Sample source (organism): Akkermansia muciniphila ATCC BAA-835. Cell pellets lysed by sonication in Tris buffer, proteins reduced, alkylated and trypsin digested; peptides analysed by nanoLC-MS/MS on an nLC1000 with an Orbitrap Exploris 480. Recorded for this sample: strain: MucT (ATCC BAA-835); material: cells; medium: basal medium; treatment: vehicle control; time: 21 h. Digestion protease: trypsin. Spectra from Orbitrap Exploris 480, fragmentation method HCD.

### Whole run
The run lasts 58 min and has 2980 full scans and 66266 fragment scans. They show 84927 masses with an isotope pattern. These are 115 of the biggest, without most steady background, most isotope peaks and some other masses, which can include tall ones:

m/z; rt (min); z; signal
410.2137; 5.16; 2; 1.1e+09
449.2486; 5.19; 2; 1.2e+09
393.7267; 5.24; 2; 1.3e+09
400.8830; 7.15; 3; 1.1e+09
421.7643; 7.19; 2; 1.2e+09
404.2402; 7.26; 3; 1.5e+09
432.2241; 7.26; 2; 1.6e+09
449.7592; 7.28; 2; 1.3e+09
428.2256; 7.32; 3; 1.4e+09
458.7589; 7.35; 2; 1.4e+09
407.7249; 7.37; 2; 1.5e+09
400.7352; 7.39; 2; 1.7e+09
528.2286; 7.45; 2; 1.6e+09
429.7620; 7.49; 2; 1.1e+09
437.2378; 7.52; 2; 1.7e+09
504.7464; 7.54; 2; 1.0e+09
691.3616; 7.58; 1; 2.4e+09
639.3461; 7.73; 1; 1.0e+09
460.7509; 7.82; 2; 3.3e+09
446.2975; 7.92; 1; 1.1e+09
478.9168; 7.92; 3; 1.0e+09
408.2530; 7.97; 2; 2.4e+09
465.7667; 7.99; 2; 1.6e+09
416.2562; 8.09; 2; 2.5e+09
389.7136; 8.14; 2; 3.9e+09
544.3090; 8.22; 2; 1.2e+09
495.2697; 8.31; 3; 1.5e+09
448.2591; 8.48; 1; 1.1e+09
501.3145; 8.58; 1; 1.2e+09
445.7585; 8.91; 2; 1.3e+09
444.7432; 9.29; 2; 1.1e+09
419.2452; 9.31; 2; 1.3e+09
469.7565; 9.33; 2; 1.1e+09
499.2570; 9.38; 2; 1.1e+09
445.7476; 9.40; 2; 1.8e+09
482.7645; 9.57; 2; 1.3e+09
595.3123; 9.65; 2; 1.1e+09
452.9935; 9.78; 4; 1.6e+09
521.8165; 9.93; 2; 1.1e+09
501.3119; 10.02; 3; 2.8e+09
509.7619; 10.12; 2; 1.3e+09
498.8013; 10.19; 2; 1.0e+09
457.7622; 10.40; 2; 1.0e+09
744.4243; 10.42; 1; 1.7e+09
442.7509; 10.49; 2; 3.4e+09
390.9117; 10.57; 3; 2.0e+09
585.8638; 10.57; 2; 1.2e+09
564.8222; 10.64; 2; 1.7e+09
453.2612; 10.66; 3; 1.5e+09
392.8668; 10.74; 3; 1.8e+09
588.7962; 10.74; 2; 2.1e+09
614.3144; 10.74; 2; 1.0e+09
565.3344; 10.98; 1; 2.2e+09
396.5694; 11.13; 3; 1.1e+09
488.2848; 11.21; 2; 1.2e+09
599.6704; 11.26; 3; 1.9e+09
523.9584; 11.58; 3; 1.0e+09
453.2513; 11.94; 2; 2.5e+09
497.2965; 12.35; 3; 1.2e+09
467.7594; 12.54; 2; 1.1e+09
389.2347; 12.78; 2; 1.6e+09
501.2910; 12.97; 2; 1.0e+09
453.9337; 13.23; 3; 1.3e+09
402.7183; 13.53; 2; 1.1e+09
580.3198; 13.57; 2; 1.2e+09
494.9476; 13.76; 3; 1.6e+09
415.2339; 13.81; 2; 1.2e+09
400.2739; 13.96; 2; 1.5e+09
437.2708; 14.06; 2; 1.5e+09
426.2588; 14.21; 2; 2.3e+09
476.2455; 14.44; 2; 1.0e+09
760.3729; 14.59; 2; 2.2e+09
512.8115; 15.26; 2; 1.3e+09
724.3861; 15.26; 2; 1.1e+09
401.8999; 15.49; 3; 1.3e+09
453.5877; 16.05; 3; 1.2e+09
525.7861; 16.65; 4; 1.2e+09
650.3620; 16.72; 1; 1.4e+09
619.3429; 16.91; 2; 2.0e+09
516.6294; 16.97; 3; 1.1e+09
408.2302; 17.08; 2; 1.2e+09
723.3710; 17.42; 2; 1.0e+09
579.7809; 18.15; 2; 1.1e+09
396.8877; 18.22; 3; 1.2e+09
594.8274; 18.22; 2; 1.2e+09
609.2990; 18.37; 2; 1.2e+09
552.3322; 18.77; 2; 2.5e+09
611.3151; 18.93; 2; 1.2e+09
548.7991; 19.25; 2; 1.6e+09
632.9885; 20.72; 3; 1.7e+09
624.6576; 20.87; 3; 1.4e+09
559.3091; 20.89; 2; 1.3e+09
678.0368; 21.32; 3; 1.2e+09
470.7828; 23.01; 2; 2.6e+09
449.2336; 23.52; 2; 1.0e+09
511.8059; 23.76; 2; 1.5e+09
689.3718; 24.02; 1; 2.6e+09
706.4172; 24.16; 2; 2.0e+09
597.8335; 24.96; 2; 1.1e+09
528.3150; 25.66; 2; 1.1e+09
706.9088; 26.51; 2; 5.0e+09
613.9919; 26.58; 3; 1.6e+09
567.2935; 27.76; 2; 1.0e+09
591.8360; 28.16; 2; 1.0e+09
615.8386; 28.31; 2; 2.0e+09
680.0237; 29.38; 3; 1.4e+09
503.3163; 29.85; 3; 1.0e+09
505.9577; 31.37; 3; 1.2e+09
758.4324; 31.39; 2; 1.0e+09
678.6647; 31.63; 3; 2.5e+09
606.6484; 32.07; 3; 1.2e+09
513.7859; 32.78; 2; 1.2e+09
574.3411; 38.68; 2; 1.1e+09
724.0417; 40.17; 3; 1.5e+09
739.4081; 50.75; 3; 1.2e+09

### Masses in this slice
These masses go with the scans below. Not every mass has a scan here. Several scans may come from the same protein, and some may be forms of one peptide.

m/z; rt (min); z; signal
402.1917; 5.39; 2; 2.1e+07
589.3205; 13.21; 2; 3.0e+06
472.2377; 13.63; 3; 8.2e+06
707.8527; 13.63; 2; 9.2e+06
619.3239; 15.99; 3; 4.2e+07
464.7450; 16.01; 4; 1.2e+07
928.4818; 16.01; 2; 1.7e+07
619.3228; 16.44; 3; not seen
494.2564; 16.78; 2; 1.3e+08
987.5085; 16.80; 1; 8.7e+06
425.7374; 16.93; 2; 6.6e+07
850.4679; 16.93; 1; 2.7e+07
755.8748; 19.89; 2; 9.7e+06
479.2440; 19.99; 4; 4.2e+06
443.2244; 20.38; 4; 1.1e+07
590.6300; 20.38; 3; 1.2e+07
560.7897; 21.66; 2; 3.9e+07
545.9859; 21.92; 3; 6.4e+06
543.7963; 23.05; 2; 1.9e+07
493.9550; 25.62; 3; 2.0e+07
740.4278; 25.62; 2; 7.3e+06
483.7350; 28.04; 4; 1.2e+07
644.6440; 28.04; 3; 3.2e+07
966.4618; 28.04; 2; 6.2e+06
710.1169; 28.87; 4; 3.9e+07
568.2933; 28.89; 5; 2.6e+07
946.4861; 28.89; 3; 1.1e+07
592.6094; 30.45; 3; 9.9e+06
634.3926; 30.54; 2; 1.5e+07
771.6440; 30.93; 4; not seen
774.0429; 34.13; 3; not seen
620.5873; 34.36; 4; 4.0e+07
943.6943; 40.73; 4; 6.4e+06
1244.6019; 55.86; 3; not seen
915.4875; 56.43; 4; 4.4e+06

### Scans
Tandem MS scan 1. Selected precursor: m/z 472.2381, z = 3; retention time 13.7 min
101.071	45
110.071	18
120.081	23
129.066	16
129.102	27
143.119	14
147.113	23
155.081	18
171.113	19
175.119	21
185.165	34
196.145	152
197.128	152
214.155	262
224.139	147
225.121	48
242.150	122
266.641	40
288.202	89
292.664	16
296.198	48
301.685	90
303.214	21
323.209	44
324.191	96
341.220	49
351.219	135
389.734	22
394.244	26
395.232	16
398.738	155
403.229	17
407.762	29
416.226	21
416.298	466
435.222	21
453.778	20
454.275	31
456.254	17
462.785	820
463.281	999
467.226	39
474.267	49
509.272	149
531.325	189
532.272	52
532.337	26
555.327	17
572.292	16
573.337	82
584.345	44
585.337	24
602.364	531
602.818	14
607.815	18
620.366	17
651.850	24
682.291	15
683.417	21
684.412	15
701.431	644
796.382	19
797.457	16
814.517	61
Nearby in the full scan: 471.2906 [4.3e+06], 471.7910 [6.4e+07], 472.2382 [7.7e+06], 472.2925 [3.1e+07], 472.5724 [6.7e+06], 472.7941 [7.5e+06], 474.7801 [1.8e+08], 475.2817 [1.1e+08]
What each peak is:
y1 147.113
y5 435.222
y6 532.272
y6 2+ 266.641
y8 796.382
y9 2+ 467.226
y11 2+ 572.292
y12 2+ 607.815
y1-H2O 129.102
imm(H) 110.071
Sequence: EAAPLHYTPGSSGK
How sure: fairly high
Could also be: none
Protein: Uncharacterized protein (Amuc_1936, B2UNN3)
Likely co-fragmented peptide: QLVADLRK [z=2] - b2 242.150, y2 303.214, b3 341.220, y3 416.298, y4 531.325, y5 602.364, y6 701.431, y7 814.517

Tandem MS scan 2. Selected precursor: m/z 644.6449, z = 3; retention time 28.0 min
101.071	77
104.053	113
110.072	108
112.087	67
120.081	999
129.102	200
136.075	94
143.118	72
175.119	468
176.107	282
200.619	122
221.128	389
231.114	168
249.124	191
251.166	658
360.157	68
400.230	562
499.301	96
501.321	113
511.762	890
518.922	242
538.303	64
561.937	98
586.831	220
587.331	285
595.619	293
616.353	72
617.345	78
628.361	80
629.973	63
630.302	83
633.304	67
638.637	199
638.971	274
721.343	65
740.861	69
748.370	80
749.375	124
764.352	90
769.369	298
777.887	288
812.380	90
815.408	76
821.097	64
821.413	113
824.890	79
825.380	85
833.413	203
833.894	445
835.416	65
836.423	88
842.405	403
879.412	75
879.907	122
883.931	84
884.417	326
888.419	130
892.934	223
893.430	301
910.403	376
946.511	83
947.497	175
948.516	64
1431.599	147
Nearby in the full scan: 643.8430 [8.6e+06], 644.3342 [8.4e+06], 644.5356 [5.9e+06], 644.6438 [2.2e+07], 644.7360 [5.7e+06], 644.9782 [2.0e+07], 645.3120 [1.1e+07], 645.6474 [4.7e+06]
What each peak is:
y1 175.119
y4 501.321
y4 2+ 251.166
y5 616.353
y8 2+ 511.762
y12 2+ 749.375
y13 2+ 777.887
y13 3+ 518.922
y14 2+ 842.405
y14 3+ 561.937
y15 2+ 892.934
y15 3+ 595.619
b2 249.124
b8 910.403
b12 1431.599
b15 2+ 879.412
y12-NH3 2+ 740.861
y13-NH3 2+ 769.369
y14-NH3 2+ 833.894
y15-H2O 2+ 883.931
y15-NH3 2+ 884.417
b2-H2O 231.114
b3-H2O 360.157
a2 221.128
parent-H2O 3+ 638.637
parent-NH3 3+ 638.971
imm(R-NH3) 112.087
imm(F) 120.081
imm(Y) 136.075
b15 2+ isotope 879.907
y15 2+ isotope 893.430
Sequence: FTEGGFRDWGYDVARR
How sure: high
Could also be: none
Protein: Isocitrate dehydrogenase [NADP] (Amuc_1880, B2UN83)

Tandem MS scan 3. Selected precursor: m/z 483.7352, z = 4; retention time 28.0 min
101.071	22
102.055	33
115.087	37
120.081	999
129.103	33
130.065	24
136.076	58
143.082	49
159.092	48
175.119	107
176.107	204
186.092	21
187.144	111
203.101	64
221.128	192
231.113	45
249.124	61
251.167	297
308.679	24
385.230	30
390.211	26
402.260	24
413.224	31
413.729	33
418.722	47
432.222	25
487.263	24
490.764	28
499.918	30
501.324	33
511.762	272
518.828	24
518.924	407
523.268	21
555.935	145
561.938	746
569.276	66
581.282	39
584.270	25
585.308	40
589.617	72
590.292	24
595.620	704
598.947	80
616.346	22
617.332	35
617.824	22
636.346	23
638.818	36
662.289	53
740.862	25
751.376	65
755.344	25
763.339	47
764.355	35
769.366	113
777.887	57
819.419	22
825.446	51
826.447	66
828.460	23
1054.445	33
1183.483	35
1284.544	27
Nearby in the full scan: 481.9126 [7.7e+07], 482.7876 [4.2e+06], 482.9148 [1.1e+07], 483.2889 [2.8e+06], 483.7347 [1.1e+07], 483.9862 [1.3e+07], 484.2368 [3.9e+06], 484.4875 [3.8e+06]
Same neutral mass as scan 2, in a different charge state and at about the same time. The peaks in common include scan 2's y4, y4 2+, y5, y8 2+, y13 2+, y13 3+, y14 3+ and y15 3+.
What each peak is:
y1 175.119
y3 402.260
y4 501.324
y4 2+ 251.167
y5 616.346
y5 2+ 308.679
y6 2+ 390.211
y7 2+ 418.722
y8 2+ 511.762
y9 2+ 569.276
y12 3+ 499.918
y13 2+ 777.887
y13 3+ 518.924
y14 3+ 561.938
y15 3+ 595.620
b2 249.124
y3-NH3 385.230
y7-NH3 819.419
y10-NH3 2+ 638.818
y12-NH3 2+ 740.862
y13-NH3 2+ 769.366
b2-H2O 231.113
a2 221.128
imm(E) 102.055
imm(F) 120.081
imm(Y) 136.076
imm(W) 159.092
Sequence: FTEGGFRDWGYDVARR
How sure: high
Could also be: none
Protein: Isocitrate dehydrogenase [NADP] (Amuc_1880, B2UN83)

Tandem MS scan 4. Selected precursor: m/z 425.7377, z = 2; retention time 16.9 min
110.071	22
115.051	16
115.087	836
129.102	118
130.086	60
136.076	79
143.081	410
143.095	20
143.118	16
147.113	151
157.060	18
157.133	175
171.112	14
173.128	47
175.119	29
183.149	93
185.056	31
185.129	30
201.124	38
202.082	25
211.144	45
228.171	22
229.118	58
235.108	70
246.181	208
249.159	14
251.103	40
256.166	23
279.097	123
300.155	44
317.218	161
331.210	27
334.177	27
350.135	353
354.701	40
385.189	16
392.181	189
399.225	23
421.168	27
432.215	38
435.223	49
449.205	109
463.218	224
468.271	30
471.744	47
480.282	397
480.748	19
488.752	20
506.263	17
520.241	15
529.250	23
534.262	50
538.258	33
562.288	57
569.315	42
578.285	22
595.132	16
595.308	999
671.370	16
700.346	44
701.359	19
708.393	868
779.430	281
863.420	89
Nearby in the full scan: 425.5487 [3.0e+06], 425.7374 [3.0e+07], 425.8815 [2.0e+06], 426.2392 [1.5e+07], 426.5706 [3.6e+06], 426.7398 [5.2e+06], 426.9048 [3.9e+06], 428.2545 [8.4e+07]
What each peak is:
y1 147.113
y2 246.181
y3 317.218
y4 480.282
y5 595.308
y6 708.393
y6 2+ 354.701
y7 779.430
b2 143.081
b3 256.166
y1-H2O 129.102
y1-NH3 130.086
y5-NH3 578.285
a2 115.087
a3 228.171
internal-AV-CO 143.118
internal-AI-CO 157.133
internal-AV 171.112
internal-AI 185.129
internal-ID-CO 201.124
internal-ID 229.118
internal-YA 235.108
internal-DY-CO 251.103
internal-DY 279.097
internal-AID 300.155
internal-YAV 334.177
internal-DYA 350.135
internal-IDY 392.181
internal-DYAV 449.205
internal-AIDY 463.218
imm(Y) 136.076
Sequence: AAIDYAVK
How sure: high
Could also be: none
Protein: Isocitrate dehydrogenase [NADP] (Amuc_1880, B2UN83)

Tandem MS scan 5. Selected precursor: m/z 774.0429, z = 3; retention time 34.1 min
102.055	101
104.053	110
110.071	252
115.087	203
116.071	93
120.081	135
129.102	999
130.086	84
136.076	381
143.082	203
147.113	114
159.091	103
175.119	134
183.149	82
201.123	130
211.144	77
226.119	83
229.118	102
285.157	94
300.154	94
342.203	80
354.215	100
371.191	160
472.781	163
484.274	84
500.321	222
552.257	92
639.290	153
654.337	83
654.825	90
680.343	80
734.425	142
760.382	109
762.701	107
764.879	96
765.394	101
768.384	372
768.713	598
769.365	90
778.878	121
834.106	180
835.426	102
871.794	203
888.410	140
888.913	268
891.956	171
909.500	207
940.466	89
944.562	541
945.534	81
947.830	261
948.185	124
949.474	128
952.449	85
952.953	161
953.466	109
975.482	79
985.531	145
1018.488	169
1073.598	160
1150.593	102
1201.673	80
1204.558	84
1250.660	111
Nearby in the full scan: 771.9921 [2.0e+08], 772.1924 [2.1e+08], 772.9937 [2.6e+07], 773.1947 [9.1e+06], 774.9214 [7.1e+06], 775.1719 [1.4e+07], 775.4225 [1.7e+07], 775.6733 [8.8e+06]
What each peak is:
y1 175.119
y6 680.343
y15 2+ 888.410
y16 2+ 952.449
b3 285.157
imm(E) 102.055
imm(M) 104.053
imm(F) 120.081
imm(Y) 136.076
imm(W) 159.091
y15 2+ isotope 888.913
y16 2+ isotope 952.953
Sequence: GNIMKFTEGGFRDWGYDVAR at M+1
How sure: medium
Could also be: none
Protein: Isocitrate dehydrogenase [NADP] (Amuc_1880, B2UN83), if the peptide is right

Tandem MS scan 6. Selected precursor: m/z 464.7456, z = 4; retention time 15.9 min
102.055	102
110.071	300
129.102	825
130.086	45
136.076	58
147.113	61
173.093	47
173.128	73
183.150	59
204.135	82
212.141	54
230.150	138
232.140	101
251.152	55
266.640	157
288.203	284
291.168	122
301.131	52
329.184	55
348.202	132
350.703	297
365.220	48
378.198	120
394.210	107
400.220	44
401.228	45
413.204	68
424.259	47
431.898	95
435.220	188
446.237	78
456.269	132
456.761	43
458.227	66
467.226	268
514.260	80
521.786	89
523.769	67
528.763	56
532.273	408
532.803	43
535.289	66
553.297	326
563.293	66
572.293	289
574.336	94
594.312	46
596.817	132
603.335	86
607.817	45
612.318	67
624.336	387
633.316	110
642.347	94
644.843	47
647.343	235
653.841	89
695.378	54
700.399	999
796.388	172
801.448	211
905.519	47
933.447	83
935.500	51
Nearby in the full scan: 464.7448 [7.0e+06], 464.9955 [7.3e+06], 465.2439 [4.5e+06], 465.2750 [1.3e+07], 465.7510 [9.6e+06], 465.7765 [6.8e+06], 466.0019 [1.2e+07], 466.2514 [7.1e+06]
Relative to scan 1, this peptide measures about 441.26 Da heavier. Shared peaks include scan 1's y1, y5, y6, y6 2+, y8, y9 2+, y11 2+ and y12 2+.
What each peak is:
y1 147.113
y2 204.135
y3 291.168
y4 378.198
y5 435.220
y6 532.273
y6 2+ 266.640
y7 633.316
y8 796.388
y9 933.447
y9 2+ 467.226
y10 2+ 523.769
y11 2+ 572.293
y12 2+ 607.817
b6 642.347
b11 2+ 612.318
y1-H2O 129.102
y1-NH3 130.086
y6-H2O 514.260
y9-H2O 2+ 458.227
y11-H2O 2+ 563.293
b4-H2O 424.259
b5-H2O 553.297
b6-H2O 624.336
b7-H2O 695.378
b9-H2O 905.519
b10-H2O 2+ 521.786
b12-H2O 2+ 653.841
a1 102.055
a2 173.093
internal-LH 251.152
internal-HY 301.131
internal-KEA 329.184
internal-PLH 348.202
internal-KEAA 400.220
imm(H) 110.071
imm(Y) 136.076
Sequence: EAIKEAAPLHYTPGSSGK
How sure: high
Could also be: none
Protein: Uncharacterized protein (Amuc_1936, B2UNN3)

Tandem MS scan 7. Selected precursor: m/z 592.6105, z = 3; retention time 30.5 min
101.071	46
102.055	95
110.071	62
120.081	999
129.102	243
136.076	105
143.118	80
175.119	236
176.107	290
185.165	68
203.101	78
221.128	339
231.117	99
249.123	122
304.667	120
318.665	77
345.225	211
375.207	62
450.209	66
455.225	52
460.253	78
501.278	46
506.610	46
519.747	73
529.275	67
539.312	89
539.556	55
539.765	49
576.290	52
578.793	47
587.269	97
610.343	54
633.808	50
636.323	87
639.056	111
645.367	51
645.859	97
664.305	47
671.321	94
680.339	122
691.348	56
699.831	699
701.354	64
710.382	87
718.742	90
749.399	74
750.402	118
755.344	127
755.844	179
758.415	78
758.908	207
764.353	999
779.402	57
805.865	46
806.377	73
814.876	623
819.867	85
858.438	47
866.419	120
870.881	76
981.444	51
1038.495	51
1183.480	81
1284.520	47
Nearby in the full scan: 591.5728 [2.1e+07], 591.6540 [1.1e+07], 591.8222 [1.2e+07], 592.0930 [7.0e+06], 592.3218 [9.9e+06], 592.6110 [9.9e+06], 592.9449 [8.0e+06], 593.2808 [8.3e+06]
Relative to scan 3, the neutral mass is about 156.10 Da lighter. The peaks in common include that scan's b2 and y1. Shifted by that mass, divided by the ion's charge: that scan's y4 to 345.225 (y3 here), y5 to 460.253 (y4 here), y13 2+ to 699.831 (y12 2+ here).
What each peak is:
y1 175.119
y3 345.225
y4 460.253
y6 680.339
y7 866.419
y8 981.444
y11 2+ 671.321
y12 2+ 699.831
y13 2+ 764.353
y14 2+ 814.876
b2 249.123
y10-H2O 2+ 633.808
y13-H2O 2+ 755.344
y13-NH3 2+ 755.844
y14-H2O 2+ 805.865
a2 221.128
imm(E) 102.055
imm(F) 120.081
imm(Y) 136.076
Sequence: FTEGGFRDWGYDVAR
How sure: high
Could also be: none
Protein: Isocitrate dehydrogenase [NADP] (Amuc_1880, B2UN83)

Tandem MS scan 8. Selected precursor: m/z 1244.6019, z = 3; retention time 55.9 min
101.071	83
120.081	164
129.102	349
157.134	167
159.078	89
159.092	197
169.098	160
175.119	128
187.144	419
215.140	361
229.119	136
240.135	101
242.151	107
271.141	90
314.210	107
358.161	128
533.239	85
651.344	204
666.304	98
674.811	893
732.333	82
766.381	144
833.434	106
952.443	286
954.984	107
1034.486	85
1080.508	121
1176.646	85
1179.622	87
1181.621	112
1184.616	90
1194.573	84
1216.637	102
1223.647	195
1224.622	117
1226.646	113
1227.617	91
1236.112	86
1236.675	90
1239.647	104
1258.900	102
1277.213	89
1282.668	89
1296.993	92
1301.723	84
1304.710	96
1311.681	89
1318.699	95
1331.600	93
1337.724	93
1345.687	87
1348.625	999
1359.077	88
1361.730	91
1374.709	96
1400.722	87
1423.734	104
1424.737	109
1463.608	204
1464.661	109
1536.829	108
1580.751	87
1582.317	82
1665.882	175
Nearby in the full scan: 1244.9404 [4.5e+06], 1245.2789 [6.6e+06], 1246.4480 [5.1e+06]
What each peak is:
y1 175.119
y5 651.344
y6 766.381
y8 952.443
y9 1080.508
y12 1348.625
y12 2+ 674.811
y13 2+ 732.333
y28 2+ 1580.751
b2 215.140
b3 314.210
b11 1181.621
b13 1423.734
b14 1536.829
b15 1665.882
b15 2+ 833.434
b17 2+ 954.984
y12-NH3 1331.600
y12-NH3 2+ 666.304
a2 187.144
internal-VE 229.119
internal-GVN 271.141
internal-VEE 358.161
imm(Q) 101.071
imm(F) 120.081
imm(W) 159.092
b13 isotope 1424.737
Sequence: TIVEEGPDAIRELLEWGVNFDPGNQGEDYELAR
How sure: fairly high
Could also be: none
Protein: L-aspartate oxidase (Amuc_1079, B2UR20)

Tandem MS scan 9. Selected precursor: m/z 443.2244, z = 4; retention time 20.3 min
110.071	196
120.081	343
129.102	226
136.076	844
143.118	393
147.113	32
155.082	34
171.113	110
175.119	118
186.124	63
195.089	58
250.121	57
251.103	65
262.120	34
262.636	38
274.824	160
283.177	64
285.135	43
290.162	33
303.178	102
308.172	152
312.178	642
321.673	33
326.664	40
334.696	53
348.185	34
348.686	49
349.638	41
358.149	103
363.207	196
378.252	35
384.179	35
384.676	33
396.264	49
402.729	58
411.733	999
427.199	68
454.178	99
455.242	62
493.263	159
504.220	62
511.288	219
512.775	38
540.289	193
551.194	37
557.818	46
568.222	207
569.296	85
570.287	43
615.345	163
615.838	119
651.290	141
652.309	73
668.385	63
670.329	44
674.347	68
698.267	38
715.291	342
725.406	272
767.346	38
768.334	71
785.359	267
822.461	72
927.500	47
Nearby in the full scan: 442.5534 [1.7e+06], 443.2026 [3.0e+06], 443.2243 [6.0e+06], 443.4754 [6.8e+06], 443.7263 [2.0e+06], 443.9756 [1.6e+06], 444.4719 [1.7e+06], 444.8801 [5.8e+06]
What each peak is:
y1 175.119
y2 312.178
y4 540.289
y5 668.385
y5 2+ 334.696
y6 725.406
y6 2+ 363.207
y7 822.461
y7 2+ 411.733
y7 3+ 274.824
y8 2+ 493.263
b2 171.113
b3 308.172
b4 455.242
b6 670.329
b7 785.359
y7-H2O 2+ 402.729
b3-H2O 290.162
b6-H2O 2+ 326.664
b7-H2O 767.346
b7-NH3 768.334
b7-H2O 2+ 384.179
a2 143.118
internal-PG 155.082
internal-GK 186.124
internal-FN 262.120
internal-PGK 283.177
internal-HF 285.135
internal-PGKL 396.264
internal-PGKLD 511.288
imm(H) 110.071
imm(F) 120.081
imm(Y) 136.076
Sequence: GLHFNTDYPGKLDHR
How sure: high
Could also be: none
Protein: L-aspartate oxidase (Amuc_1079, B2UR20)

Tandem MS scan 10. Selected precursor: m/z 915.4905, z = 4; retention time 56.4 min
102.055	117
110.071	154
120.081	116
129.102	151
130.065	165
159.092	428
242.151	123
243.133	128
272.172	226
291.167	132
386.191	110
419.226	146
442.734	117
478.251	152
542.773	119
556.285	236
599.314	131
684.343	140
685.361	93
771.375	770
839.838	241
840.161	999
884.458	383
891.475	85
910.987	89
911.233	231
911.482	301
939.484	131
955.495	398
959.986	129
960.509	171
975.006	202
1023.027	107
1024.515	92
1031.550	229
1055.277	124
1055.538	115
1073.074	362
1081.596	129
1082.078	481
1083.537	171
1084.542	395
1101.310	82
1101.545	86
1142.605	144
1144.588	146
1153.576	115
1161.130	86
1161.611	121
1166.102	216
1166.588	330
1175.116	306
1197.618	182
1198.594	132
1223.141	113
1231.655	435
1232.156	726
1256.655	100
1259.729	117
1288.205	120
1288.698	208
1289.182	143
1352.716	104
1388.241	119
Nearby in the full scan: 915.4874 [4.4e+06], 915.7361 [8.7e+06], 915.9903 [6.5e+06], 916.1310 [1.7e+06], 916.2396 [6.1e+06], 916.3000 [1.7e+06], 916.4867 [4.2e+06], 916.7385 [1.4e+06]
What each peak is:
y3 291.167
y4 419.226
y5 556.285
y6 684.343
y7 771.375
y7 2+ 386.191
y8 884.458
y8 2+ 442.734
y9 955.495
y9 2+ 478.251
y10 1084.542
y10 2+ 542.773
y11 1197.618
y11 2+ 599.314
y16 2+ 891.475
b10 1142.605
b11 1256.655
b12 2+ 685.361
b16 2+ 939.484
b17 2+ 975.006
b18 2+ 1031.550
b19 2+ 1082.078
b20 2+ 1175.116
b21 2+ 1231.655
b22 2+ 1288.205
b23 2+ 1352.716
b24 2+ 1388.241
y1-H2O 129.102
b18-NH3 2+ 1023.027
b19-H2O 2+ 1073.074
b20-H2O 2+ 1166.102
b20-NH3 2+ 1166.588
b21-NH3 2+ 1223.141
a1 102.055
parent-H2O 4+ 910.987
parent-NH3 4+ 911.233
internal-LE 243.133
imm(H) 110.071
imm(W) 159.092
parent-NH3 4+ isotope 911.482
b21 2+ isotope 1232.156
b22 2+ isotope 1288.698
Sequence: ETSLIRDVLDNLELEHALTWLLEAISQHQSGK
How sure: fairly high
Could also be: none
Protein: Uncharacterized protein (Amuc_1936, B2UNN3)

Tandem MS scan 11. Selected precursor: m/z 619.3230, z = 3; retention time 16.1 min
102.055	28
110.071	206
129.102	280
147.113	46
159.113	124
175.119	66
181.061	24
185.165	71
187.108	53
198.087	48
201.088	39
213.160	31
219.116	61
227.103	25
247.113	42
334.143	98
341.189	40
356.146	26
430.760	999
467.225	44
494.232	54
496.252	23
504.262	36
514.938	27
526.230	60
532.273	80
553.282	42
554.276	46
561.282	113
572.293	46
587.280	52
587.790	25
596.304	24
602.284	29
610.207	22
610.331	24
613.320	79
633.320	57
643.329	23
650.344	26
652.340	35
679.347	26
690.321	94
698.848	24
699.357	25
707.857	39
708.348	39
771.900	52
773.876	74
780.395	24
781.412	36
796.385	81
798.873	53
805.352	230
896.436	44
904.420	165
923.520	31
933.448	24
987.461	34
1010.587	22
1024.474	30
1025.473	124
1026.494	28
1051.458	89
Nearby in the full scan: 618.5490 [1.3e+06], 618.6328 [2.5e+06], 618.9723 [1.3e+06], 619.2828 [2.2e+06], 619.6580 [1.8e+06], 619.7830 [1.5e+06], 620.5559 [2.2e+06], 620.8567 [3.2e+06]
The same neutral mass as scan 6, in a different charge state and at about the same time. Shared peaks include that scan's y1, y6, y7, y8, y9, y9 2+ and y11 2+.
What each peak is:
y1 147.113
y6 532.273
y7 633.320
y8 796.385
y9 933.448
y9 2+ 467.225
y11 2+ 572.293
y13 2+ 643.329
y14 2+ 707.857
y15 2+ 771.900
y15 3+ 514.938
b2 201.088
b9 923.520
y1-H2O 129.102
y2-NH3 187.108
y14-H2O 2+ 698.848
a1 102.055
parent-H2O 3+ 613.320
imm(H) 110.071
Sequence: EAIKEAAPLHYTPGSSGK
How sure: high
Could also be: none
Protein: Uncharacterized protein (Amuc_1936, B2UNN3)
Likely co-fragmented peptide: SVM(+15.99)VDEGPTMR [z=2] - y1 175.119, b3 334.143, y4 504.262, y5 561.282, y6 690.321, y7 805.352, y8 904.420, y9 1051.458

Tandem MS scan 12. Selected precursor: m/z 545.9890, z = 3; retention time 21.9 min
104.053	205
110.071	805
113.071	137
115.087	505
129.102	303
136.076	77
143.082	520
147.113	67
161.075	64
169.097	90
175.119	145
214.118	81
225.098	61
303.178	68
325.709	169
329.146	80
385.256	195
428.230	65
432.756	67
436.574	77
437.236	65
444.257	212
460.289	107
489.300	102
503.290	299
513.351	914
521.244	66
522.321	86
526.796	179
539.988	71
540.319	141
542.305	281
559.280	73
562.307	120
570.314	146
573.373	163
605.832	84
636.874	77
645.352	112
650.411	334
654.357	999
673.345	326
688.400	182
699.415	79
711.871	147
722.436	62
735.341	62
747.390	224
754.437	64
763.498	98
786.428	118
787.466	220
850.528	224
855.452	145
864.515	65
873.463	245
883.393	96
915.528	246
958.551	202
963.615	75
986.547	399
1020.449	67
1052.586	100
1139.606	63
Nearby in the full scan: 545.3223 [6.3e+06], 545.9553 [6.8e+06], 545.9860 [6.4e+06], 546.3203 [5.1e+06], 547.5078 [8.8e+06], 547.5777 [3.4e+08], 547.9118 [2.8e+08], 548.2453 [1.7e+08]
What each peak is:
y1 147.113
y4 513.351
y5 650.411
y5 2+ 325.709
y6 763.498
y7 850.528
y8 963.615
b5 542.305
b6 673.345
b7 786.428
b8 873.463
b8 2+ 437.236
b9 986.547
b10 2+ 562.307
y1-H2O 129.102
b8-H2O 855.452
b8-H2O 2+ 428.230
a6 645.352
a9 958.551
parent-H2O 3+ 539.988
imm(M) 104.053
imm(H) 110.071
Sequence: RALNSMLSLHPLRK
How sure: high
Could also be: none
Protein: L-aspartate oxidase (Amuc_1079, B2UR20)
Likely co-fragmented peptide: AAADPASHQVDIALTR [z=3] - b2 143.082, y1 175.119, b3 214.118, b4 329.146, y4 460.289, y5 573.373, y6 688.400, y7 787.466, y8 915.528, y9 1052.586

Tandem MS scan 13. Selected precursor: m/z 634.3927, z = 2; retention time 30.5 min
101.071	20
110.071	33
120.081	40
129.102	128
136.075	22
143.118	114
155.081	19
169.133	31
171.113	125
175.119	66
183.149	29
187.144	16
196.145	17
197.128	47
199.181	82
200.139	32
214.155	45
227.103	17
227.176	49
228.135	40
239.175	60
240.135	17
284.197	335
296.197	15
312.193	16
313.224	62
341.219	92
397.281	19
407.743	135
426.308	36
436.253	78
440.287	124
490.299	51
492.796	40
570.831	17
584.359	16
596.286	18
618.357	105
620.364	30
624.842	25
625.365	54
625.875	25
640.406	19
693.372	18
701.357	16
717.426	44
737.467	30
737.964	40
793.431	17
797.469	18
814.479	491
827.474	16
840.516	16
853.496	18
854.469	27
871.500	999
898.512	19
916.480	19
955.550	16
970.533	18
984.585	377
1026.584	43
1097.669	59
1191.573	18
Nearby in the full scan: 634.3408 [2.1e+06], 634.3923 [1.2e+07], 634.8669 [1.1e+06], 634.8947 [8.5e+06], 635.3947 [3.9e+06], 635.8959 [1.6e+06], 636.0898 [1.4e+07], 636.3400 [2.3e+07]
What each peak is:
y1 175.119
y4 490.299
y5 618.357
y6 717.426
y7 814.479
y7 2+ 407.743
y8 871.500
y8 2+ 436.253
y9 984.585
y9 2+ 492.796
y10 1097.669
b2 171.113
b3 284.197
b4 397.281
y8-H2O 853.496
y8-NH3 854.469
a2 143.118
parent-NH3 2+ 625.875
internal-GP 155.081
internal-PV-CO 169.133
internal-PV 197.128
internal-II-CO 199.181
internal-VQ-CO 200.139
internal-II 227.176
internal-VQ 228.135
imm(Q) 101.071
Sequence: GIILGPVQTTIR
How sure: high
Could also be: none
Protein: Uncharacterized protein (Amuc_0677, B2UPX9)

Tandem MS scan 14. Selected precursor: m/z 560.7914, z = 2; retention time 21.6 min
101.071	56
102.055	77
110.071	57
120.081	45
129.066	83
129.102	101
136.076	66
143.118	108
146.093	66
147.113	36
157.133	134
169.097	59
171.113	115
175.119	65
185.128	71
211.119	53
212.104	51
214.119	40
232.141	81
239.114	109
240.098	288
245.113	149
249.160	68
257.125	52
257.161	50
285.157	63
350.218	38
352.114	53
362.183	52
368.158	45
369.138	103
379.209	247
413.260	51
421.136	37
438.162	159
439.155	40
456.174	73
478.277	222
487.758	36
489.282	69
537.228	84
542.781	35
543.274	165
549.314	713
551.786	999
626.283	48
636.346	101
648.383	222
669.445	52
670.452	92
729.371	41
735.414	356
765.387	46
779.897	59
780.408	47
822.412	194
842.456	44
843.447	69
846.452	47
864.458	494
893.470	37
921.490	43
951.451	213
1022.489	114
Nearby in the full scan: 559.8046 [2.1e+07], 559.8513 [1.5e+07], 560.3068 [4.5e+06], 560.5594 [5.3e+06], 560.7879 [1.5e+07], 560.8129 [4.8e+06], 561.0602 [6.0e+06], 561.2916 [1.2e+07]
What each peak is:
y1 175.119
y2 232.141
y3 379.209
y4 478.277
y5 549.314
y6 648.383
y7 735.414
y8 864.458
b2 257.125
y3-NH3 362.183
y8-H2O 846.452
y9-H2O 2+ 487.758
b2-H2O 239.114
b2-NH3 240.098
b3-H2O 368.158
b3-NH3 369.138
b4-NH3 456.174
b6-NH3 626.283
a1 101.071
parent-H2O 2+ 551.786
internal-VA-CO 143.118
internal-VA 171.113
imm(E) 102.055
imm(F) 120.081
Sequence: QQESVAVFGR
How sure: high
Could also be: none
Protein: Uncharacterized protein (Amuc_1936, B2UNN3)

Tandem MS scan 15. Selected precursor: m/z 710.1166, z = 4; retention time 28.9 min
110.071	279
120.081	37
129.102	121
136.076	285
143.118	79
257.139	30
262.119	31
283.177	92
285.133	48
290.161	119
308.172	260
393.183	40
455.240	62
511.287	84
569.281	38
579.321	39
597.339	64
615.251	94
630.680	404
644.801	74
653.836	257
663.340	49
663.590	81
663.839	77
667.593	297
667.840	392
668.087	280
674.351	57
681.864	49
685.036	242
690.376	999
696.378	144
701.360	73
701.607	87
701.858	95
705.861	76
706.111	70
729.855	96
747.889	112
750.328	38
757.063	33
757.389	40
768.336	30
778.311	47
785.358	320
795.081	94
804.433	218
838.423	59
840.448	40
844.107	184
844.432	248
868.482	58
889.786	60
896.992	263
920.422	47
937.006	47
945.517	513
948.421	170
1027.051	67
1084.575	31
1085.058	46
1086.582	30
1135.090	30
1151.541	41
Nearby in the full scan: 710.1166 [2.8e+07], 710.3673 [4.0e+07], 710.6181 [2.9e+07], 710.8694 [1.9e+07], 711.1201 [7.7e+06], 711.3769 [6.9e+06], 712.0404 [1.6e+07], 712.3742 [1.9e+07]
Compared with scan 9, the neutral mass is about 1067.57 Da heavier. The peaks in common include scan 9's b3, b4 and b7. Shifted by that mass, divided by the ion's charge: scan 9's y5 2+ to 868.482 (y13 2+ here), y6 2+ to 896.992 (y14 2+ here), y7 2+ to 945.517 (y15 2+ here), y7 3+ to 630.680 (y15 3+ here), y8 2+ to 1027.051 (y16 2+ here).
What each peak is:
y6 840.448
y8 1086.582
y10 2+ 690.376
y11 2+ 747.889
y12 2+ 804.433
y13 2+ 868.482
y13 3+ 579.321
y14 2+ 896.992
y15 2+ 945.517
y15 3+ 630.680
y16 2+ 1027.051
y16 3+ 685.036
y18 2+ 1135.090
y18 3+ 757.063
y19 3+ 795.081
y21 3+ 889.786
y21 4+ 667.593
b3 308.172
b4 455.240
b5 569.281
b7 785.358
b7 2+ 393.183
b8 948.421
b13 2+ 729.855
y10-NH3 2+ 681.864
y15-NH3 2+ 937.006
b3-H2O 290.161
b7-NH3 768.336
b12-H2O 2+ 663.340
a2 143.118
a8 920.422
parent-NH3 4+ 705.861
internal-HF-CO 257.139
internal-FN 262.119
internal-PGK 283.177
internal-HF 285.133
internal-PGKLD 511.287
imm(H) 110.071
imm(F) 120.081
imm(Y) 136.076
b12-H2O 2+ isotope 663.839
y21 4+ isotope 667.840
y21 4+ 2nd isotope 668.087
parent-NH3 4+ isotope 706.111
Sequence: GLHFNTDYPGKLDHRFVTQLHRW
How sure: high
Could also be: none
Protein: L-aspartate oxidase (Amuc_1079, B2UR20)

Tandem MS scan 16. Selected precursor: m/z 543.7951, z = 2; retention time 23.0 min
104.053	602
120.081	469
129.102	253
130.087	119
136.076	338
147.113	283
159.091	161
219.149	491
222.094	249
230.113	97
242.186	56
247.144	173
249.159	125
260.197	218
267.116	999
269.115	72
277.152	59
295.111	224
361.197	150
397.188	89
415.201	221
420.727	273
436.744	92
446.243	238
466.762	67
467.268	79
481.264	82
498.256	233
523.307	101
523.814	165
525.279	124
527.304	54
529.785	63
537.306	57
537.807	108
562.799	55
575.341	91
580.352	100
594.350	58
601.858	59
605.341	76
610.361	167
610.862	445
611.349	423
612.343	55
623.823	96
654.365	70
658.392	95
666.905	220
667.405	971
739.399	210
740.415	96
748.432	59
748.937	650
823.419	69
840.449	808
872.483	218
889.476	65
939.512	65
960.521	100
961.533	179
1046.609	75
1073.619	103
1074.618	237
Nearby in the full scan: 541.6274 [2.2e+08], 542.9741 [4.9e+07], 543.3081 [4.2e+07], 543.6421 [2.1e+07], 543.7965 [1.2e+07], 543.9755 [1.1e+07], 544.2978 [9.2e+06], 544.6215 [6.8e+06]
What each peak is:
y2 361.197
y3 498.256
y5 739.399
y6 840.449
y6 2+ 420.727
y7 939.512
b2 247.144
y6-NH3 823.419
a2 219.149
imm(F) 120.081
imm(W) 159.091
Sequence: FVTQLHRW
How sure: high
Could also be: none
Protein: L-aspartate oxidase (Amuc_1079, B2UR20)

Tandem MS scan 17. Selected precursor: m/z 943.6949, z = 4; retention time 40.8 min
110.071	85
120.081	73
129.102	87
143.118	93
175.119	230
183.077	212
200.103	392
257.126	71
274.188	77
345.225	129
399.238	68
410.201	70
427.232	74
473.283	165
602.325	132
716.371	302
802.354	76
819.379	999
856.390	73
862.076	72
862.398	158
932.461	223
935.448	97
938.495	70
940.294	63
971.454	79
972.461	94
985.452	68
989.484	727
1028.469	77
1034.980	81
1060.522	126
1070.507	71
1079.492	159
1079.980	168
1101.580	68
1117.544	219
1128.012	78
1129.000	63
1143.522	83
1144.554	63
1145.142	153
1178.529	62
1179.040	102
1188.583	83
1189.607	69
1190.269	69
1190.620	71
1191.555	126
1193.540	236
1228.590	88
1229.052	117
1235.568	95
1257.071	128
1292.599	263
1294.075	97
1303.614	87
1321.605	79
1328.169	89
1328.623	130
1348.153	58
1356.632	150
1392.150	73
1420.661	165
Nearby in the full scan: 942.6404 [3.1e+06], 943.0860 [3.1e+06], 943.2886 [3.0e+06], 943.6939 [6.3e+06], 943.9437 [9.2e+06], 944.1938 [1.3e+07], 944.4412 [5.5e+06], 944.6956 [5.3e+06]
What each peak is:
y1 175.119
y2 274.188
y3 345.225
y4 473.283
y5 602.325
y6 716.371
y7 819.379
y8 932.461
y9 989.484
y10 1060.522
y11 1117.544
y12 1188.583
y13 1303.614
y34 3+ 1191.555
b2 200.103
b3 257.126
b5 427.232
b18 2+ 985.452
b19 2+ 1034.980
b20 2+ 1070.507
b21 2+ 1128.012
b22 2+ 1178.529
b24 2+ 1292.599
b26 2+ 1356.632
b27 2+ 1392.150
b28 2+ 1420.661
y7-NH3 802.354
y9-NH3 972.461
b2-NH3 183.077
b5-NH3 410.201
a5 399.238
imm(H) 110.071
imm(F) 120.081
b22 2+ isotope 1179.040
Sequence: AQGGIAAVWDRNDSFEDHVADTLDAGAGLCNEQAVR
How sure: high
Could also be: none
Protein: L-aspartate oxidase (Amuc_1079, B2UR20)

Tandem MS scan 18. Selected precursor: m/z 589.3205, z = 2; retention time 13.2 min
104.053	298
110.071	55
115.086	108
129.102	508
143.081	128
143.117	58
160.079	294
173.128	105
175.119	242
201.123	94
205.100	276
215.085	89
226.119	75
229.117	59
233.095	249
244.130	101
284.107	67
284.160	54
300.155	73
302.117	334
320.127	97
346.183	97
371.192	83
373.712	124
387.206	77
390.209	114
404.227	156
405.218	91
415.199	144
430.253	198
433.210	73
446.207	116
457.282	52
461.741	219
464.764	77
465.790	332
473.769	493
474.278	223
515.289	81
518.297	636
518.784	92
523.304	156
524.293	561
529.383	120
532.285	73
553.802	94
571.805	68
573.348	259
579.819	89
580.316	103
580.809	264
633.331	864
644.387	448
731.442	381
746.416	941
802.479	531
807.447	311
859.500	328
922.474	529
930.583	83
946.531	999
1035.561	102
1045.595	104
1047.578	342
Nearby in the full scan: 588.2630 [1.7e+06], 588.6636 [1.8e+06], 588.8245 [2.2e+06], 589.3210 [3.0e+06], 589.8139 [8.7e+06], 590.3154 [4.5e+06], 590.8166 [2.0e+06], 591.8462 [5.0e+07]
Compared with scan 4, the neutral mass is about 327.17 Da heavier. The peaks in common include scan 4's b2. Moved by the same mass: that scan's y1 to 474.278 (y4 here), y2 to 573.348 (y5 here), y3 to 644.387 (y6 here), y4 to 807.447 (y7 here), y5 to 922.474 (y8 here).
What each peak is:
y1 175.119
y3 346.183
y4 474.278
y5 573.348
y6 644.387
y7 807.447
y7 2+ 404.227
y8 922.474
y8 2+ 461.741
y9 1035.561
y10 2+ 553.802
b2 143.081
b4 371.192
a2 115.086
parent-H2O 2+ 580.316
parent-NH3 2+ 580.809
internal-AID 300.155
Sequence: AAIDYAVKNGR
How sure: high
Could also be: none
Protein: Isocitrate dehydrogenase [NADP] (Amuc_1880, B2UN83)

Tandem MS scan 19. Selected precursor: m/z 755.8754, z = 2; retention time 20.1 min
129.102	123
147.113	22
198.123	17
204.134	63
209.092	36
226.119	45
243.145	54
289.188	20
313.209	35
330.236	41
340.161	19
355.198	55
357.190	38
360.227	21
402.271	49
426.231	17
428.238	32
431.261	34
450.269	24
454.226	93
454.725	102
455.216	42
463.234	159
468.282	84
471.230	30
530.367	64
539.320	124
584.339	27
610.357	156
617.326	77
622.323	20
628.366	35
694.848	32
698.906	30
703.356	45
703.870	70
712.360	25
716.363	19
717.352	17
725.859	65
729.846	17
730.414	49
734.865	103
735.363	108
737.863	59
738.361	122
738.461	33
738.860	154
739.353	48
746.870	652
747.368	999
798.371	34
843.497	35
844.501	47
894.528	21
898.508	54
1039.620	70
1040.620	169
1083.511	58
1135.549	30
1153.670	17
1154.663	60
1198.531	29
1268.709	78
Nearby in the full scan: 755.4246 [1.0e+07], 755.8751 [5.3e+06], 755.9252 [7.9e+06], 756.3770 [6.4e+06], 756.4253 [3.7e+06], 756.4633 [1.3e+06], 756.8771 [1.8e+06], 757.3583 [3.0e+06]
What each peak is:
y7 798.371
y9 1083.511
y10 1198.531
b2 313.209
b3 428.238
b4 584.339
b7 2+ 463.234
b11 2+ 703.356
b7-H2O 2+ 454.226
b7-NH3 2+ 454.725
b11-NH3 2+ 694.848
parent-H2O 2+ 746.870
parent-NH3 2+ 747.368
internal-EPDI 455.216
Sequence: RRDREPDIGFYS
How sure: high
Could also be: none
Protein: Uncharacterized protein (Amuc_1936, B2UNN3)

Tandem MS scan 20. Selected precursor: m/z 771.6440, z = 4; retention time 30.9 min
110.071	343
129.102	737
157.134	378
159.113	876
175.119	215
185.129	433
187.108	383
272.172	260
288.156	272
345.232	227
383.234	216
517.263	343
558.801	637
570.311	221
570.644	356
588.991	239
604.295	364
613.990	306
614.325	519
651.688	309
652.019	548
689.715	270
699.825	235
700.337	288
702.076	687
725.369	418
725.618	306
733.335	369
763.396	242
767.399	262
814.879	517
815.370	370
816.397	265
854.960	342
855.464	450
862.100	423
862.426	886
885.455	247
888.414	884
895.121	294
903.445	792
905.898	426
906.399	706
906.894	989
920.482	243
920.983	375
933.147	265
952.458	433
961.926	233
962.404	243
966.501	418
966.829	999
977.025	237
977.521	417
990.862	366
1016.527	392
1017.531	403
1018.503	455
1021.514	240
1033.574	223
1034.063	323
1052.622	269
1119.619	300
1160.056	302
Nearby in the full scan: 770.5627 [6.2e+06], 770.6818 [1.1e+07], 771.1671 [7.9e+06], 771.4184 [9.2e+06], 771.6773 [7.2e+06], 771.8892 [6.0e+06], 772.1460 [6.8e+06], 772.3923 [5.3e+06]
Against scan 7, this peptide measures about 1307.74 Da heavier. The peaks in common include scan 7's y1, y12 2+ and y14 2+.
What each peak is:
y1 175.119
y12 2+ 699.825
y14 2+ 814.879
y15 2+ 888.414
y16 2+ 952.458
y20 2+ 1160.056
y21 3+ 816.397
y22 3+ 862.100
y23 3+ 895.121
y25 3+ 966.501
b2 187.108
b3 288.156
b7 2+ 383.234
a2 159.113
parent-NH3 4+ 767.399
imm(H) 110.071
y25 3+ isotope 966.829
Sequence: SVTLVHKGNIMKFTEGGFRDWGYDVAR
How sure: fairly high
Could also be: none
Protein: Isocitrate dehydrogenase [NADP] (Amuc_1880, B2UN83)
Likely co-fragmented peptide: IASAIARKNKWMAEHMLLLGIESPDGTK [z=4] - b2 185.129, y5 517.263, y6 604.295, y7 733.335, y9 903.445, y10 1016.527

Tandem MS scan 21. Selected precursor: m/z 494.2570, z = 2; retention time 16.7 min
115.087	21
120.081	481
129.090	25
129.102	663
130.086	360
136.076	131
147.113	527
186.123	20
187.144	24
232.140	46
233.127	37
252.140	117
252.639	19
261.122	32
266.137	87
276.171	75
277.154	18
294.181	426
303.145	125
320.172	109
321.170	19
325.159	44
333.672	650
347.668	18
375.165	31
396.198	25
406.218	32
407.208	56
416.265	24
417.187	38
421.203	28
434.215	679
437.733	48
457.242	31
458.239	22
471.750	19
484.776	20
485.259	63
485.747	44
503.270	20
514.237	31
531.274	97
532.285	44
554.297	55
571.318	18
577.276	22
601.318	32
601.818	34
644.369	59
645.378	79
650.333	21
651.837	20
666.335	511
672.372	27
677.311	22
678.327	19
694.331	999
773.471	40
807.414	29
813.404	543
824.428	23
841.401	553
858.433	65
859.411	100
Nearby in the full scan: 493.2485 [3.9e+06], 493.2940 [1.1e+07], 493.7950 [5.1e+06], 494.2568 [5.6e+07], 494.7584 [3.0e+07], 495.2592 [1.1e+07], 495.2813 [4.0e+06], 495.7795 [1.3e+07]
What each peak is:
y1 147.113
y2 294.181
y3 457.242
y4 554.297
b2 320.172
b3 434.215
b4 531.274
b4 2+ 266.137
b5 694.331
b5 2+ 347.668
b6 841.401
b6 2+ 421.203
y1-H2O 129.102
y1-NH3 130.086
y2-H2O 276.171
y2-NH3 277.154
y6-NH3 807.414
b2-NH3 303.145
b3-NH3 417.187
b4-NH3 514.237
b5-NH3 677.311
a3 406.218
a4 503.270
a5 666.335
a6 813.404
parent-NH3 2+ 485.747
internal-PY-CO 233.127
internal-PY 261.122
internal-NPY 375.165
imm(F) 120.081
imm(Y) 136.076
Sequence: YRNPYFK
How sure: high
Could also be: none
Protein: Uncharacterized protein (Amuc_1936, B2UNN3)

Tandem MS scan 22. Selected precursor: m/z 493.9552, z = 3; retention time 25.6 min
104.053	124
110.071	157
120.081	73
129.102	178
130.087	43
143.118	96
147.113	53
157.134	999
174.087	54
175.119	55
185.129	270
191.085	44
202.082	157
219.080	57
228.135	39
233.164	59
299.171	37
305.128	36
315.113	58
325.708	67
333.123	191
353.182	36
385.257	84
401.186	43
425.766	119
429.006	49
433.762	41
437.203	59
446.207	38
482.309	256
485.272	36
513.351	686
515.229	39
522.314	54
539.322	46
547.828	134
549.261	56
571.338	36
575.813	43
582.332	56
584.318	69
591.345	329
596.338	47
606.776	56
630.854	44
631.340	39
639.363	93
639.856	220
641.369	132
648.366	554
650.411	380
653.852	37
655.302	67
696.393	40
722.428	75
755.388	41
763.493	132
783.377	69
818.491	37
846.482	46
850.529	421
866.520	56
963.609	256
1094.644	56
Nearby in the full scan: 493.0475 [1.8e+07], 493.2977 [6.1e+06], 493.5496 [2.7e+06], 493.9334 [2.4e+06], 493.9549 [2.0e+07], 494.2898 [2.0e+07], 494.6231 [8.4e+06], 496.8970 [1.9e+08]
Relative to scan 12, the neutral mass is about 156.10 Da lighter. The peaks in common include that scan's y1, y4, y5, y5 2+, y6, y7 and y8.
What each peak is:
y1 147.113
y4 513.351
y5 650.411
y5 2+ 325.708
y6 763.493
y7 850.529
y7 2+ 425.766
y8 963.609
y8 2+ 482.309
y9 1094.644
y9 2+ 547.828
y10 2+ 591.345
y11 2+ 648.366
b2 185.129
b3 299.171
y1-H2O 129.102
y1-NH3 130.087
y11-H2O 2+ 639.363
y11-NH3 2+ 639.856
y12-NH3 2+ 696.393
a2 157.134
internal-NS-CO 174.087
internal-SM-CO 191.085
internal-NS 202.082
internal-SM 219.080
internal-LN 228.135
internal-NSM-H2O 315.113
internal-NSM 333.123
internal-LNSM 446.207
imm(M) 104.053
imm(H) 110.071
Sequence: ALNSMLSLHPLRK
How sure: high
Could also be: none
Protein: L-aspartate oxidase (Amuc_1079, B2UR20)

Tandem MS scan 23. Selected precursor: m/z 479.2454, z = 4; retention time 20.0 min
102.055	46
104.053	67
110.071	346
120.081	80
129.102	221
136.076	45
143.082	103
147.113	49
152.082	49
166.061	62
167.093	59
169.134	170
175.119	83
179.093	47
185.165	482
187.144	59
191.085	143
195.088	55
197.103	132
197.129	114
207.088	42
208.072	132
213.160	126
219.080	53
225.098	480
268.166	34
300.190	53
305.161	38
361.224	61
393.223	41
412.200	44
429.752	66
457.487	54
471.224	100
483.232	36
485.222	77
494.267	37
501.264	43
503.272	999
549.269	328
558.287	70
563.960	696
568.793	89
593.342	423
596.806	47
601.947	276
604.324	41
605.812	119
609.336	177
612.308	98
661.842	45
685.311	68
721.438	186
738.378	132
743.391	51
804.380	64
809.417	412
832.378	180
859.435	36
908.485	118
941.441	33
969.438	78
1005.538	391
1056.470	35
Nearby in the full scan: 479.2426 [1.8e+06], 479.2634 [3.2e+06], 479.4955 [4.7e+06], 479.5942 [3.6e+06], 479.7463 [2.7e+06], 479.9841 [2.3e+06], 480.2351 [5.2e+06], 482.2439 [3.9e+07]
What each peak is:
y1 175.119
y3 393.223
y5 593.342
y6 721.438
y6 2+ 361.224
y7 2+ 429.752
y10 2+ 604.324
y11 2+ 661.842
y14 3+ 563.960
y15 4+ 457.487
b2 225.098
b9 1056.470
y2-NH3 305.161
b2-H2O 207.088
a2 197.103
internal-PNRD 483.232
internal-PNRDAM 685.311
imm(M) 104.053
imm(H) 110.071
imm(F) 120.081
Sequence: SHPNRDAMFHKLSAFR
How sure: high
Could also be: none
Protein: Fucosyltransferase C-terminal domain-containing protein (Amuc_0760, B2UQ61)
Likely co-fragmented peptide: LVSMPVAEGGYGKK [z=3] - y1 147.113, b2 213.160, b3 300.190, y6 609.336, y7 738.378, y8 809.417, y9 908.485, y10 1005.538

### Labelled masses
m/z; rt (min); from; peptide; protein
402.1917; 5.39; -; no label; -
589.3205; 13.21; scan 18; AAIDYAVKNGR; Isocitrate dehydrogenase [NADP] (B2UN83)
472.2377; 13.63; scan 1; EAAPLHYTPGSSGK; Uncharacterized protein (B2UNN3)
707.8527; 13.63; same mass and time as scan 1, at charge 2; EAAPLHYTPGSSGK; Uncharacterized protein (B2UNN3)
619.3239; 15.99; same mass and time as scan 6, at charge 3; EAIKEAAPLHYTPGSSGK; Uncharacterized protein (B2UNN3)
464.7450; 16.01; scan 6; EAIKEAAPLHYTPGSSGK; Uncharacterized protein (B2UNN3)
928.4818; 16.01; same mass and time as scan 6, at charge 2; EAIKEAAPLHYTPGSSGK; Uncharacterized protein (B2UNN3)
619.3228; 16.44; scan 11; EAIKEAAPLHYTPGSSGK; Uncharacterized protein (B2UNN3)
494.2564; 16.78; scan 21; YRNPYFK; Uncharacterized protein (B2UNN3)
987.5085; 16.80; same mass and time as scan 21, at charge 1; YRNPYFK; Uncharacterized protein (B2UNN3)
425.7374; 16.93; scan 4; AAIDYAVK; Isocitrate dehydrogenase [NADP] (B2UN83)
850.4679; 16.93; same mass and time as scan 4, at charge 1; AAIDYAVK; Isocitrate dehydrogenase [NADP] (B2UN83)
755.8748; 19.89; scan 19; RRDREPDIGFYS; Uncharacterized protein (B2UNN3)
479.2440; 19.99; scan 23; SHPNRDAMFHKLSAFR; Fucosyltransferase C-terminal domain-containing protein (B2UQ61)
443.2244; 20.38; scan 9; GLHFNTDYPGKLDHR; L-aspartate oxidase (B2UR20)
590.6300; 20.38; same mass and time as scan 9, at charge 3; GLHFNTDYPGKLDHR; L-aspartate oxidase (B2UR20)
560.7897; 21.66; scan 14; QQESVAVFGR; Uncharacterized protein (B2UNN3)
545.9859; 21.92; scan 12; RALNSMLSLHPLRK; L-aspartate oxidase (B2UR20)
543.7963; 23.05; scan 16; FVTQLHRW; L-aspartate oxidase (B2UR20)
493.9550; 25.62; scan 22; ALNSMLSLHPLRK; L-aspartate oxidase (B2UR20)
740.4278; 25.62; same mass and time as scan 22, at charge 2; ALNSMLSLHPLRK; L-aspartate oxidase (B2UR20)
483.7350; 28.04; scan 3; FTEGGFRDWGYDVARR; Isocitrate dehydrogenase [NADP] (B2UN83)
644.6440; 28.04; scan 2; FTEGGFRDWGYDVARR; Isocitrate dehydrogenase [NADP] (B2UN83)
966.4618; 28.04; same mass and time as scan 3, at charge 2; FTEGGFRDWGYDVARR; Isocitrate dehydrogenase [NADP] (B2UN83)
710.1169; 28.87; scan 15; GLHFNTDYPGKLDHRFVTQLHRW; L-aspartate oxidase (B2UR20)
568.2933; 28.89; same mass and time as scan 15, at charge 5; GLHFNTDYPGKLDHRFVTQLHRW; L-aspartate oxidase (B2UR20)
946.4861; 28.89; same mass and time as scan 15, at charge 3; GLHFNTDYPGKLDHRFVTQLHRW; L-aspartate oxidase (B2UR20)
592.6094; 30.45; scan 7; FTEGGFRDWGYDVAR; Isocitrate dehydrogenase [NADP] (B2UN83)
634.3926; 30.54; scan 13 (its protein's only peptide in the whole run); GIILGPVQTTIR; Uncharacterized protein (B2UPX9) (rests on one peptide)
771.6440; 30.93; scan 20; SVTLVHKGNIMKFTEGGFRDWGYDVAR; Isocitrate dehydrogenase [NADP] (B2UN83)
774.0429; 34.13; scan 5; GNIMKFTEGGFRDWGYDVAR at M+1 (uncertain); Isocitrate dehydrogenase [NADP] (B2UN83), if the peptide is right
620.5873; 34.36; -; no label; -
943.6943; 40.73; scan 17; AQGGIAAVWDRNDSFEDHVADTLDAGAGLCNEQAVR; L-aspartate oxidase (B2UR20)
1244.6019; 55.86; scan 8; TIVEEGPDAIRELLEWGVNFDPGNQGEDYELAR; L-aspartate oxidase (B2UR20)
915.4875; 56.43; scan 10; ETSLIRDVLDNLELEHALTWLLEAISQHQSGK; Uncharacterized protein (B2UNN3)

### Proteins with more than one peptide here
- Scans 1, 6, 10, 11, 14, 19 and 21: 6 peptides of Uncharacterized protein (Amuc_1936, B2UNN3). These scans cover residues 8-49, 101-118, 123-129 and 132-143 of its 143 residues.
- Scans 2, 3, 4, 7, 18 and 20: 5 peptides of Isocitrate dehydrogenase [NADP] (Amuc_1880, B2UN83). These scans cover residues 213-223 and 225-252 of its 415 residues. Scan 5 may belong here too.
- Scans 8, 9, 12, 15, 16, 17 and 22: 7 peptides of L-aspartate oxidase (Amuc_1079, B2UR20). These scans cover residues 44-112, 398-411 and 512-534 of its 534 residues.